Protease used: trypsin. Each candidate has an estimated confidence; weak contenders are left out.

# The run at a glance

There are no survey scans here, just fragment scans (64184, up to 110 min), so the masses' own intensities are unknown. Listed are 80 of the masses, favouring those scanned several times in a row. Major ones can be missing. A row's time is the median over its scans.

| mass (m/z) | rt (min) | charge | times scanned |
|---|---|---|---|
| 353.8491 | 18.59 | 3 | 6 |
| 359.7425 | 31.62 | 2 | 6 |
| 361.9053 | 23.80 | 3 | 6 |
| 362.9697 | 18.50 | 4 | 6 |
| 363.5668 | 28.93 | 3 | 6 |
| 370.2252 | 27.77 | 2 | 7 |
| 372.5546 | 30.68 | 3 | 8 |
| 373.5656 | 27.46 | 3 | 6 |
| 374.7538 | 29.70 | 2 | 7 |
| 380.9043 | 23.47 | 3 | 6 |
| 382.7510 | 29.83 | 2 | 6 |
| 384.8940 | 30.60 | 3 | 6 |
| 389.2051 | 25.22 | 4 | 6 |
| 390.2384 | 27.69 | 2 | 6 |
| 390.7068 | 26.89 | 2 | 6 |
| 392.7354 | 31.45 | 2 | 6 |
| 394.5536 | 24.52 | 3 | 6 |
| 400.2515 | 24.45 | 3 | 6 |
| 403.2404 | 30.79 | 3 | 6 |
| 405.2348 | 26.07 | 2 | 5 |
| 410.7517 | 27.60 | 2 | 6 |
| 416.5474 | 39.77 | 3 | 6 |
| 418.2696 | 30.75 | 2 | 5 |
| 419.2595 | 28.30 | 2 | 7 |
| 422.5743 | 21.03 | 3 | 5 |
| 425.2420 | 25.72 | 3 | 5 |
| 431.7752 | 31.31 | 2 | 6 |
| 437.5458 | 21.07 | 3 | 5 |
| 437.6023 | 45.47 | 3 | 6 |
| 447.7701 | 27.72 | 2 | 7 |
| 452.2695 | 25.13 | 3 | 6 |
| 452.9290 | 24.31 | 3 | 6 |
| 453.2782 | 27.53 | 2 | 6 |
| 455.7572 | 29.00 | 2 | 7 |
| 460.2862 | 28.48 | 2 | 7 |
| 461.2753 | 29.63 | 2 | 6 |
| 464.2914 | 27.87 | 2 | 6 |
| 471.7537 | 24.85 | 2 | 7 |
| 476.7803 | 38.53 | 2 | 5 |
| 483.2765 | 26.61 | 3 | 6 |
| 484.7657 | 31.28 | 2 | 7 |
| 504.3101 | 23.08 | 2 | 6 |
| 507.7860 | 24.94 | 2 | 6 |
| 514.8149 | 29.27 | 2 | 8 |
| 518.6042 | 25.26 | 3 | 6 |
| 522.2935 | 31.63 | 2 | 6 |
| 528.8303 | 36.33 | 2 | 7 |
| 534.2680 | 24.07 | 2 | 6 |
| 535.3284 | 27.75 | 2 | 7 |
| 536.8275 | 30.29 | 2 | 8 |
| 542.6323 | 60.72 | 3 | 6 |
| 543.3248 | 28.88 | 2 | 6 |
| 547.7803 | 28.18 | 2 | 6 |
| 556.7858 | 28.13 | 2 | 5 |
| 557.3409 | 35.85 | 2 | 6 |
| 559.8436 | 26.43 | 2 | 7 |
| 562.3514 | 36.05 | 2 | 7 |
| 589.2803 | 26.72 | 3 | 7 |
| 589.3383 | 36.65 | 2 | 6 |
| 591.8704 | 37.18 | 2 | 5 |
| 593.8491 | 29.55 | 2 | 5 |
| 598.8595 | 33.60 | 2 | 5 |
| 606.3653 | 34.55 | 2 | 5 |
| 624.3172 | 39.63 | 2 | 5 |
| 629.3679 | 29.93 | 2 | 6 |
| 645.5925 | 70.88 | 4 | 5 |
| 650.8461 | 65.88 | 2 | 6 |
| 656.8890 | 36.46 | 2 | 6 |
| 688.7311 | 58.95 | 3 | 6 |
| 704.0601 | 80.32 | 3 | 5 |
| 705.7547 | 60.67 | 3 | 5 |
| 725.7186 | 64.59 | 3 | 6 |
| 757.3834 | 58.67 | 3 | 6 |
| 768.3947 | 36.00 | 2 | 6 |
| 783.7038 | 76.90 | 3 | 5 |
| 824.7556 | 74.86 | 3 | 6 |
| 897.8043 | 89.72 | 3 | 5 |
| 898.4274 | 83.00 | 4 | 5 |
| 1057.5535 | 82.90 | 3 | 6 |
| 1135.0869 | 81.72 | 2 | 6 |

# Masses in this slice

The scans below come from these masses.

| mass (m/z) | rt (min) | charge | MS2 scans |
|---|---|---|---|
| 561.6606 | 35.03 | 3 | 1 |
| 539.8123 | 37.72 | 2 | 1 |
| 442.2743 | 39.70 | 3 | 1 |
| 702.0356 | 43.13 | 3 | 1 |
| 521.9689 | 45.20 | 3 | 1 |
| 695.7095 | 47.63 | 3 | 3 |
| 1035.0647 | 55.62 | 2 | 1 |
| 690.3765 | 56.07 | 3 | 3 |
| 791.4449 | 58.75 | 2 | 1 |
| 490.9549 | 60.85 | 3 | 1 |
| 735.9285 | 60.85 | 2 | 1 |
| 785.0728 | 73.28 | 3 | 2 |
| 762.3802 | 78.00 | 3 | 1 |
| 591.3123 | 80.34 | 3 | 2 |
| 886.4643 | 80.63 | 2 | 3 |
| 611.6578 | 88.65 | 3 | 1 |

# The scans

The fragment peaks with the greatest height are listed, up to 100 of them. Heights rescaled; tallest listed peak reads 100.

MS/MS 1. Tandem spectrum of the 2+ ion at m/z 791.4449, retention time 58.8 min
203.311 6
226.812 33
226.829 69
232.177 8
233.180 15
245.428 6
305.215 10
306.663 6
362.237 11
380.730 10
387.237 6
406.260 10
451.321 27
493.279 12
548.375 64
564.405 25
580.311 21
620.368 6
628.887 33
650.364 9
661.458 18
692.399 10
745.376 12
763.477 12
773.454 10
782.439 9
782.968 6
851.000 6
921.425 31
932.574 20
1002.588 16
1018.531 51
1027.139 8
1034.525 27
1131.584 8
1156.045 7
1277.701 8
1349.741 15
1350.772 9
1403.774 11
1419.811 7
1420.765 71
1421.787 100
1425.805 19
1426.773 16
Fragment annotation:
451.321: y(1)+ +K[TMTpro]
548.375: y(2)+ +P
661.458: y(3)+ +L
1002.588: y(6)+ +PED
362.237: b(1)+ +[TMTpro]-G
493.279: b(2)+ +M
580.311: b(3)+ +S
921.425: b(6)+ +PED
1034.525: b(7)+ +L
1131.584: b(8)+ +P
782.439: prec-H2O++
305.215: tag ion
Peptide call: [TMTpro]-GMSPEDLPK[TMTpro]
Reliability: 95%

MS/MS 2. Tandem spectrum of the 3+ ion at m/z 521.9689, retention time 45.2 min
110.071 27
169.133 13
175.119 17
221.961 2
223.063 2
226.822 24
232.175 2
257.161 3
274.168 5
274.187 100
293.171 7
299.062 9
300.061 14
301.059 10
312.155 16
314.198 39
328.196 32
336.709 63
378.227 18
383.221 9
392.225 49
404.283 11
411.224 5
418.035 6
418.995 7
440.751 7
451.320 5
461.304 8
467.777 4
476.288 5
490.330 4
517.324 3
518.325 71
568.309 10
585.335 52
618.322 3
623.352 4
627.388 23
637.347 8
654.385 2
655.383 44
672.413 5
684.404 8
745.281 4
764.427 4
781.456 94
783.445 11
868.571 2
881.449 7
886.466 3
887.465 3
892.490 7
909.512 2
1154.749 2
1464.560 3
Fragment annotation:
175.119: y(1)+ +R
274.187: y(2)+ +V
585.335: y(5)+ +PVD
293.171: y(5)++
684.404: y(6)+ +V
781.456: y(7)+ +P
909.512: y(8)+ +Q
404.283: b(1)+ +[TMTpro]-V
461.304: b(2)+ +G
518.325: b(3)+ +G
655.383: b(4)+ +H
328.196: b(4)++
783.445: b(5)+ +Q
392.225: b(5)++
440.751: b(6)++ +P
257.161: y(2)-NH3+
568.309: y(5)-NH3+
764.427: y(7)-NH3+
892.490: y(8)-NH3+
383.221: b(5)-H2O++
637.347: b(10)-NH3++
490.330: a(3)+
627.388: a(4)+
312.155: int(PVD)
411.224: int(VPVD)
110.071: Imm-H
Peptide call: [TMTpro]-VGGHQPVPVDVR
Reliability: 99%

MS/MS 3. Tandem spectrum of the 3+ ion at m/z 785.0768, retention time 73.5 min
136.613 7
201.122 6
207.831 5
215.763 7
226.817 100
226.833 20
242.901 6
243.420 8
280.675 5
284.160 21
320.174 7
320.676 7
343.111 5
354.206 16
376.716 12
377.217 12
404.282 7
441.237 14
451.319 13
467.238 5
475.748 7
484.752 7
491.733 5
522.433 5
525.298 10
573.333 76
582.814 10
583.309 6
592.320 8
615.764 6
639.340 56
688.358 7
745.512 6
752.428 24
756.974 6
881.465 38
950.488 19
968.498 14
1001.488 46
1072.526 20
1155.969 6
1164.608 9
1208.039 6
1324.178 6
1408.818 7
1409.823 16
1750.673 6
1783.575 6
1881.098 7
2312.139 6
Fragment annotation:
573.333: y(5)+
688.358: y(6)+ +D
1001.488: y(9)+ +PTD
1072.526: y(10)+ +A
525.298: b(2)+ +[TMTpro]-GY
639.340: b(3)+ +N
752.428: b(4)+ +I
881.465: b(5)+ +E
968.498: b(6)+ +S
950.488: b(6)-H2O+
1164.608: b(8)-H2O+
201.122: int(SL)
Peptide call: [TMTpro]-GYNIESLTVAPTDDPTLSR
Reliability: 99%

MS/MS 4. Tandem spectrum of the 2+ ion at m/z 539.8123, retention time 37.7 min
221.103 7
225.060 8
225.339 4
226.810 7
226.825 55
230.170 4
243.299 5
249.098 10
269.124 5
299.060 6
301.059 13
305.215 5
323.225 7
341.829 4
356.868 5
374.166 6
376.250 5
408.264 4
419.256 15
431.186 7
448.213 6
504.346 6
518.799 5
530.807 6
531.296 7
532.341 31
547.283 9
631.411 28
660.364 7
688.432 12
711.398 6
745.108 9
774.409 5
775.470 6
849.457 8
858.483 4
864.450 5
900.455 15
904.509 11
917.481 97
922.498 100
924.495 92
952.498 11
Fragment annotation:
448.213: y(4)+
547.283: y(5)+ +V
660.364: y(6)+ +L
419.256: b(1)+ +[TMTpro]-N
532.341: b(2)+ +L
631.411: b(3)+ +V
688.432: b(4)+ +G
775.470: b(5)+ +S
904.509: b(6)+ +Q[Deamidated]
374.166: y(3)-NH3+
431.186: y(4)-NH3+
504.346: a(2)+
530.807: prec-H2O++
531.296: prec-NH3++
305.215: tag ion
Peptide call: [TMTpro]-NLVGSQ[Deamidated]R
Reliability: 98%

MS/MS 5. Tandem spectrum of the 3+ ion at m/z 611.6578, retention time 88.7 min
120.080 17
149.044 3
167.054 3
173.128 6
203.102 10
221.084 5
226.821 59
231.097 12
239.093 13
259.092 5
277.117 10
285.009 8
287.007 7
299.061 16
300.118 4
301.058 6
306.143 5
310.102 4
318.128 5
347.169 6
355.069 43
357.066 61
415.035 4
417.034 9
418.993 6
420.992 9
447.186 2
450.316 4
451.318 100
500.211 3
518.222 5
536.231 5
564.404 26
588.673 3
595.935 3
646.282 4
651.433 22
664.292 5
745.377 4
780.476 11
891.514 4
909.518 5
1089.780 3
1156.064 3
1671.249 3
Fragment annotation:
451.318: y(1)+ +K[TMTpro]
564.404: y(2)+ +L
651.433: y(3)+ +S
780.476: y(4)+ +E
909.518: y(5)+ +E
231.097: b(2)+ +TE
318.128: b(3)+ +S
536.231: b(5)+ +FA
664.292: b(6)+ +Q
891.514: y(5)-H2O+
300.118: b(3)-H2O+
447.186: b(4)-H2O+
518.222: b(5)-H2O+
646.282: b(6)-H2O+
203.102: a(2)+
259.092: int(EE)
277.117: int(FE)
306.143: int(SFA)
347.169: int(FAQ)
120.080: Imm-F
Peptide call: TESFAQLFEESLK[TMTpro]
Reliability: 99%

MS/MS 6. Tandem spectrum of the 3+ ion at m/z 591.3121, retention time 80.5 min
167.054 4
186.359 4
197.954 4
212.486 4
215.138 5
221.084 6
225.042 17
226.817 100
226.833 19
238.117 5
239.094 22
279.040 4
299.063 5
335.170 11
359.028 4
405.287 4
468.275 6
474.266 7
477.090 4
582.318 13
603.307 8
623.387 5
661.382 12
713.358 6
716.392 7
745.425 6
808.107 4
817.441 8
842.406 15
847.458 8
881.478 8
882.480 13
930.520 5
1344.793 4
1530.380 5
Fragment annotation:
474.266: y(4)+
603.307: y(5)+ +E
716.392: y(6)+ +L
817.441: y(7)+ +T
930.520: y(8)+ +L
468.275: b(1)+ +[TMTpro]-Y
582.318: b(2)+ +N
713.358: b(3)+ +M
842.406: b(4)+ +E
Peptide call: [TMTpro]-YNMELTLEEAVR
Reliability: 99%

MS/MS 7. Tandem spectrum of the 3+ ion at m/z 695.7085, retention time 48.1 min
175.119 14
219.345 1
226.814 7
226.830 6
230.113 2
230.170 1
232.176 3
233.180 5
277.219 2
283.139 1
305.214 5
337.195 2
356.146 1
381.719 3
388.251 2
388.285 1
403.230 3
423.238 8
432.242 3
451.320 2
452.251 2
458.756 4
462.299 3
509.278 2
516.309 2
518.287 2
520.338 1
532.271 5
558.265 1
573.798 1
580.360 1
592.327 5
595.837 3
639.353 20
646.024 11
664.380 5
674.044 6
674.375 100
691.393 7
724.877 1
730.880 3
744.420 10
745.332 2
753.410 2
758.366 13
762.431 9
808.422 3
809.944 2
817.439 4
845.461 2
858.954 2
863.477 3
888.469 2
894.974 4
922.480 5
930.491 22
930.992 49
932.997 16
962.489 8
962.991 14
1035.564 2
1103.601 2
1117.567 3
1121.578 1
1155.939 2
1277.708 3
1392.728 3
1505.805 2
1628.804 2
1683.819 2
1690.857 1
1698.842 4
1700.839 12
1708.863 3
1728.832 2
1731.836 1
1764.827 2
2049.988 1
Fragment annotation:
175.119: y(1)+ +R
403.230: y(3)+ +LD
532.271: y(4)+ +E
758.366: y(6)+ +PE
595.837: y(7)++ +K[TMTpro]
1277.708: y(8)+ +S
639.353: y(8)++
1392.728: y(9)+ +D
1505.805: y(10)+ +I
753.410: y(10)++
817.439: y(11)++ +Q
452.251: b(1)+ +[TMTpro]-M[Oxidation]
808.422: b(4)+ +QID
664.380: b(6)++ +SK[TMTpro]
516.309: b(2)-CH4SO+
744.420: b(4)-CH4SO+
674.375: prec-CH4SO+++
305.214: tag ion
Peptide call: [TMTpro]-M[Oxidation]QIDSK[TMTpro]PEELDR
Reliability: 99%

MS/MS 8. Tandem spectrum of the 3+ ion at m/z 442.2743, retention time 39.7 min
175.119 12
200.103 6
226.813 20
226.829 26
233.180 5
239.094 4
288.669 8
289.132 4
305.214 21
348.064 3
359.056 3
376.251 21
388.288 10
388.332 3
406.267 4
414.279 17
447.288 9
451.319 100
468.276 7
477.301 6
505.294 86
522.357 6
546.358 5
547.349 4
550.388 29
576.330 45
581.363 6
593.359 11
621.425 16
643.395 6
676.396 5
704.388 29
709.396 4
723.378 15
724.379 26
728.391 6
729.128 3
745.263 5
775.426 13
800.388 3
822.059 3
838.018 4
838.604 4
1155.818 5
Fragment annotation:
451.319: y(1)+ +K[TMTpro]
550.388: y(2)+ +V
621.425: y(3)+ +A
376.251: b(1)+ +[TMTpro]-A
505.294: b(2)+ +E
576.330: b(3)+ +A
704.388: b(4)+ +Q
775.426: b(5)+ +A
477.301: a(2)+
676.396: a(4)+
200.103: int(AQ)
305.214: tag ion
Peptide call: [TMTpro]-AEAQAVK[TMTpro]
Reliability: 99%

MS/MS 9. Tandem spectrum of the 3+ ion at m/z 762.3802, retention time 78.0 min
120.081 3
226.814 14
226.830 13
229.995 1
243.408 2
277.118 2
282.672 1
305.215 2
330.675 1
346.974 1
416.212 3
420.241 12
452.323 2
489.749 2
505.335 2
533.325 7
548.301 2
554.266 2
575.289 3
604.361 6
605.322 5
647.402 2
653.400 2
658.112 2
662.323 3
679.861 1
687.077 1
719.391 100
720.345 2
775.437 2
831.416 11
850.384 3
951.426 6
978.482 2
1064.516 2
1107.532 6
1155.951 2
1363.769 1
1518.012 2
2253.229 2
Fragment annotation:
575.289: y(5)+
662.323: y(6)+ +S
850.384: y(8)+ +MG
951.426: y(9)+ +T
1064.516: y(10)+ +L
548.301: b(2)+ +[TMTpro]-QD
605.322: b(3)+ +G
831.416: b(5)+ +PE
978.482: b(6)+ +F
1107.532: b(7)+ +E
120.081: Imm-F
305.215: tag ion
Peptide call: [TMTpro]-QDGPEFELLTMGSGQTNR as its M+1 isotope
Reliability: 98%

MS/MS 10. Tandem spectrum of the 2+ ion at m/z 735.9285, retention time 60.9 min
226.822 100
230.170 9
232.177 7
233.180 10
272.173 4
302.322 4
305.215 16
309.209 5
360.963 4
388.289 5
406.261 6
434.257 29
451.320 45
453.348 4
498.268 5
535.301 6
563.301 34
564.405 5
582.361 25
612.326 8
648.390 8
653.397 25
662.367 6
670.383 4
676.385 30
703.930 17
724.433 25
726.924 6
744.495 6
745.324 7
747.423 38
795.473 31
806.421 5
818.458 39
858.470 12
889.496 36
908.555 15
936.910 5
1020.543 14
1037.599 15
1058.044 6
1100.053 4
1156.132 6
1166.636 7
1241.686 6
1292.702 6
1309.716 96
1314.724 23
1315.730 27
Fragment annotation:
451.320: y(1)+ +K[TMTpro]
582.361: y(2)+ +M
653.397: y(3)+ +A
724.433: y(4)+ +A
795.473: y(5)+ +A
908.555: y(6)+ +L
1037.599: y(7)+ +E
434.257: b(1)+ +[TMTpro]-E
563.301: b(2)+ +E
676.385: b(3)+ +L
747.423: b(4)+ +A
818.458: b(5)+ +A
889.496: b(6)+ +A
1020.543: b(7)+ +M
406.261: a(1)+
535.301: a(2)+
648.390: a(3)+
726.924: prec-H2O++
305.215: tag ion
Peptide call: [TMTpro]-EELAAAMK[TMTpro]
Reliability: 80%
Other candidates: [TMTpro]-EEIAAAMK[TMTpro] (confidence 20%)
These differ only by I and L, which have the same mass.

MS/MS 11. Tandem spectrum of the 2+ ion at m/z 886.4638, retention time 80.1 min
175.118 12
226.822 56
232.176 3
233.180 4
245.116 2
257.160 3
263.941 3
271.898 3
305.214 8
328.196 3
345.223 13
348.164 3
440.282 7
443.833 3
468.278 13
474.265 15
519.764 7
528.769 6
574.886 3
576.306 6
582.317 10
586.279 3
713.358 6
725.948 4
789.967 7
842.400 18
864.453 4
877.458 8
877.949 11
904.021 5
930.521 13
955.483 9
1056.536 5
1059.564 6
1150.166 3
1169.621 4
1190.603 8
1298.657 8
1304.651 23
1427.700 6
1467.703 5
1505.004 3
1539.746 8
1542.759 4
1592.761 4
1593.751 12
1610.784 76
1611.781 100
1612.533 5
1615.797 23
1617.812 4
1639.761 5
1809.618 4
Same neutral mass as scan 6, at another charge and at about the same time. The peaks in common include that scan's b(1)+, b(2)+, b(3)+, b(4)+, y(4)+ and y(8)+.
Fragment annotation:
175.118: y(1)+ +R
345.223: y(3)+ +AV
474.265: y(4)+ +E
930.521: y(8)+
1059.564: y(9)+ +E
1190.603: y(10)+ +M
1304.651: y(11)+ +N
468.278: b(1)+ +[TMTpro]-Y
582.317: b(2)+ +N
713.358: b(3)+ +M
842.400: b(4)+ +E
955.483: b(5)+ +L
1056.536: b(6)+ +T
1169.621: b(7)+ +L
1298.657: b(8)+ +E
1427.700: b(9)+ +E
257.160: y(2)-NH3+
328.196: y(3)-NH3+
586.279: y(5)-NH3+
440.282: a(1)+
877.458: prec-H2O++
877.949: prec-NH3++
305.214: tag ion
Peptide call: [TMTpro]-YNMELTLEEAVR
Reliability: 99%

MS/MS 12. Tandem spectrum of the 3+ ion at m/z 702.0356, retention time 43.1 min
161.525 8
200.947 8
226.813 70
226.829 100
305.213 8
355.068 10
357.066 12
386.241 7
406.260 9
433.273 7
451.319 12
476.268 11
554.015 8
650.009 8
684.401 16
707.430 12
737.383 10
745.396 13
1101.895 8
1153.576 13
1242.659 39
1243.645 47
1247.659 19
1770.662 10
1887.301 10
Fragment annotation:
451.319: y(1)+ +K[TMTpro]
707.430: y(3)+ +QQ
476.268: y(5)++ +PM[Oxidation]
737.383: b(4)+
1153.576: b(8)+
305.213: tag ion
Peptide call: [TMTpro]-M[Oxidation]SPTTVTDPM[Oxidation]QQK[TMTpro]
Reliability: 90%

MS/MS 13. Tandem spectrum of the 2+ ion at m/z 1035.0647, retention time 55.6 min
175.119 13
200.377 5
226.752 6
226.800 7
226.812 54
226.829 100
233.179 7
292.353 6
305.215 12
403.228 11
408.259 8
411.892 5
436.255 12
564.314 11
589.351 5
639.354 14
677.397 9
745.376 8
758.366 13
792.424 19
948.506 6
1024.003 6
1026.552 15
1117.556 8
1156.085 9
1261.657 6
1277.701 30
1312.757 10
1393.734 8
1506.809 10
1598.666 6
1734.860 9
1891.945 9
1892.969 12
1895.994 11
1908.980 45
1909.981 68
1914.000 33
Against scan 7, this peptide measures about 15.99 Da lighter. The peaks in common include scan 7's y(1)+, y(3)+, y(6)+, y(8)+ and y(8)++. Moved by the same mass: that scan's b(1)+ to 436.255, b(4)+ to 792.424.
Fragment annotation:
175.119: y(1)+ +R
403.228: y(3)+ +LD
758.366: y(6)+ +PEE
1277.701: y(8)+ +SK[TMTpro]
639.354: y(8)++
436.255: b(1)+ +[TMTpro]-M
564.314: b(2)+ +Q
677.397: b(3)+ +I
792.424: b(4)+ +D
408.259: a(1)+
1026.552: prec-NH3++
305.215: tag ion
Peptide call: [TMTpro]-MQIDSK[TMTpro]PEELDR
Reliability: 99%

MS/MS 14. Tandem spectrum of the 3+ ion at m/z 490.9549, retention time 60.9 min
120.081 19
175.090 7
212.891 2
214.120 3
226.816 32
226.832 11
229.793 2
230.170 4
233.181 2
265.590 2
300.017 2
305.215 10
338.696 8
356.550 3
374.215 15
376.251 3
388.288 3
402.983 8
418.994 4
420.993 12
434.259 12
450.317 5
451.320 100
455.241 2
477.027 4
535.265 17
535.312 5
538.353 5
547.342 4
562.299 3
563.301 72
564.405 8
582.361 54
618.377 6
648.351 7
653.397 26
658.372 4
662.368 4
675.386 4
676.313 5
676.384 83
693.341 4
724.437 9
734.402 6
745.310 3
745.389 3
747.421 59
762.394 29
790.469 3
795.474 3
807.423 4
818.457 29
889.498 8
Fragment annotation:
451.320: y(1)+ +K[TMTpro]
582.361: y(2)+ +M
653.397: y(3)+ +A
724.437: y(4)+ +A
795.474: y(5)+ +A
434.259: b(1)+ +[TMTpro]-E
563.301: b(2)+ +E
676.384: b(3)+ +L
747.421: b(4)+ +A
818.457: b(5)+ +A
889.498: b(6)+ +A
658.372: b(3)-H2O+
790.469: a(5)+
214.120: int(AAA)
305.215: tag ion
Peptide call: [TMTpro]-EELAAAMK[TMTpro]
Reliability: 80%
Other candidates: [TMTpro]-EEIAAAMK[TMTpro] (confidence 20%)
These differ only by I and L, which have the same mass.

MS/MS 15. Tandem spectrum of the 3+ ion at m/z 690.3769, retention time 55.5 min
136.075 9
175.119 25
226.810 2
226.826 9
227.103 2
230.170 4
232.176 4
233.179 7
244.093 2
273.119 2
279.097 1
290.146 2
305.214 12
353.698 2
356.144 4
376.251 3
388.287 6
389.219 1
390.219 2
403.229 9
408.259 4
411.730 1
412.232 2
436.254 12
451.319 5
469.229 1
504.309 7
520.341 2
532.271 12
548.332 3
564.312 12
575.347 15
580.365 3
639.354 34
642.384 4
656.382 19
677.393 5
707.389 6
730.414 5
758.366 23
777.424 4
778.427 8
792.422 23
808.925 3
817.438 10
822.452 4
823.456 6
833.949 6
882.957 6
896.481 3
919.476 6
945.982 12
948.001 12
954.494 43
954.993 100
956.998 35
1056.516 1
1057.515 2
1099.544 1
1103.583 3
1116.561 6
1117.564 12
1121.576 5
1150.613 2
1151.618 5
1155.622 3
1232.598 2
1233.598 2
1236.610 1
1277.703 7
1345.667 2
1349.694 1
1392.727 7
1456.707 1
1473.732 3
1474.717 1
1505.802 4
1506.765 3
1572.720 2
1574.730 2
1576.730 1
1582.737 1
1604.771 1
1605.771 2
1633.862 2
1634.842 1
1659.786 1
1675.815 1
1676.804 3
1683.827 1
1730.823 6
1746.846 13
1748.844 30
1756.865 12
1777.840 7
Same neutral mass as scan 13, in a different charge state and at about the same time. The peaks in common include scan 13's b(2)+, b(3)+, b(4)+, y(1)+, y(3)+, y(6)+, y(8)+ and y(8)++.
Fragment annotation:
175.119: y(1)+ +R
290.146: y(2)+ +D
403.229: y(3)+ +L
532.271: y(4)+ +E
758.366: y(6)+ +PE
1277.703: y(8)+ +SK[TMTpro]
639.354: y(8)++
1392.727: y(9)+ +D
1505.802: y(10)+ +I
1633.862: y(11)+ +Q
817.438: y(11)++
436.254: b(1)+ +[TMTpro]-M
564.312: b(2)+ +Q
677.393: b(3)+ +I
792.422: b(4)+ +D
656.382: b(6)++ +SK[TMTpro]
833.949: b(9)++ +PEE
948.001: b(11)++ +LD
273.119: y(2)-NH3+
808.925: y(11)-NH3++
408.259: a(1)+
356.144: int(PEE)
469.229: int(PEEL)
305.214: tag ion
Peptide call: [TMTpro]-MQIDSK[TMTpro]PEELDR
Reliability: 99%

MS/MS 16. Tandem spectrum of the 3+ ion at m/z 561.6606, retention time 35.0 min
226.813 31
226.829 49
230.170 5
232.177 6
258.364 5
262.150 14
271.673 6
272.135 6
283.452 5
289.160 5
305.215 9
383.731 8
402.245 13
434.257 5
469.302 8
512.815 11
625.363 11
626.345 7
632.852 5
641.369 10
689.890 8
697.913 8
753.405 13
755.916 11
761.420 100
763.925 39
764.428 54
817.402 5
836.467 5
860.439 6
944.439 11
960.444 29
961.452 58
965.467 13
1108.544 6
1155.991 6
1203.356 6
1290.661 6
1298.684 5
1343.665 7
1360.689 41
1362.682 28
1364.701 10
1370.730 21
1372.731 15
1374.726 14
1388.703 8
Fragment annotation:
289.160: y(2)+ +NR
402.245: y(3)+ +L
625.363: y(8)++
434.257: b(1)+ +[TMTpro]-E
469.302: b(3)++ +K[TMTpro]A
512.815: b(4)++ +S
641.369: b(6)++ +QE
697.913: b(7)++ +L
272.135: y(2)-NH3+
632.852: b(6)-NH3++
305.215: tag ion
Peptide call: [TMTpro]-EK[TMTpro]ASQELNR
Reliability: 90%

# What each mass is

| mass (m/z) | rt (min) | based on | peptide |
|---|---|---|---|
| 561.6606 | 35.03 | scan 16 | [TMTpro]-EK[TMTpro]ASQELNR |
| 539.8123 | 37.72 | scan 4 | [TMTpro]-NLVGSQ[Deamidated]R |
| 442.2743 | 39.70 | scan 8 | [TMTpro]-AEAQAVK[TMTpro] |
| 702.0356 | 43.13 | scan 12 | [TMTpro]-M[Oxidation]SPTTVTDPM[Oxidation]QQK[TMTpro] |
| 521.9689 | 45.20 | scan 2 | [TMTpro]-VGGHQPVPVDVR |
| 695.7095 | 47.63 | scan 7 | [TMTpro]-M[Oxidation]QIDSK[TMTpro]PEELDR |
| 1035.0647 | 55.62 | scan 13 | [TMTpro]-MQIDSK[TMTpro]PEELDR |
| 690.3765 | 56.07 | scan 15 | [TMTpro]-MQIDSK[TMTpro]PEELDR |
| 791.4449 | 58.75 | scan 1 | [TMTpro]-GMSPEDLPK[TMTpro] |
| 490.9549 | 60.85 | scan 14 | [TMTpro]-EELAAAMK[TMTpro] (I or L uncertain) |
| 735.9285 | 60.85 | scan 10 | [TMTpro]-EELAAAMK[TMTpro] (I or L uncertain) |
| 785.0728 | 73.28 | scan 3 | [TMTpro]-GYNIESLTVAPTDDPTLSR |
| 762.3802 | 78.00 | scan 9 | [TMTpro]-QDGPEFELLTMGSGQTNR as its M+1 isotope |
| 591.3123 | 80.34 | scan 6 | [TMTpro]-YNMELTLEEAVR |
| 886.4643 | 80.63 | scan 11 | [TMTpro]-YNMELTLEEAVR |
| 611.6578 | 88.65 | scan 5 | TESFAQLFEESLK[TMTpro] |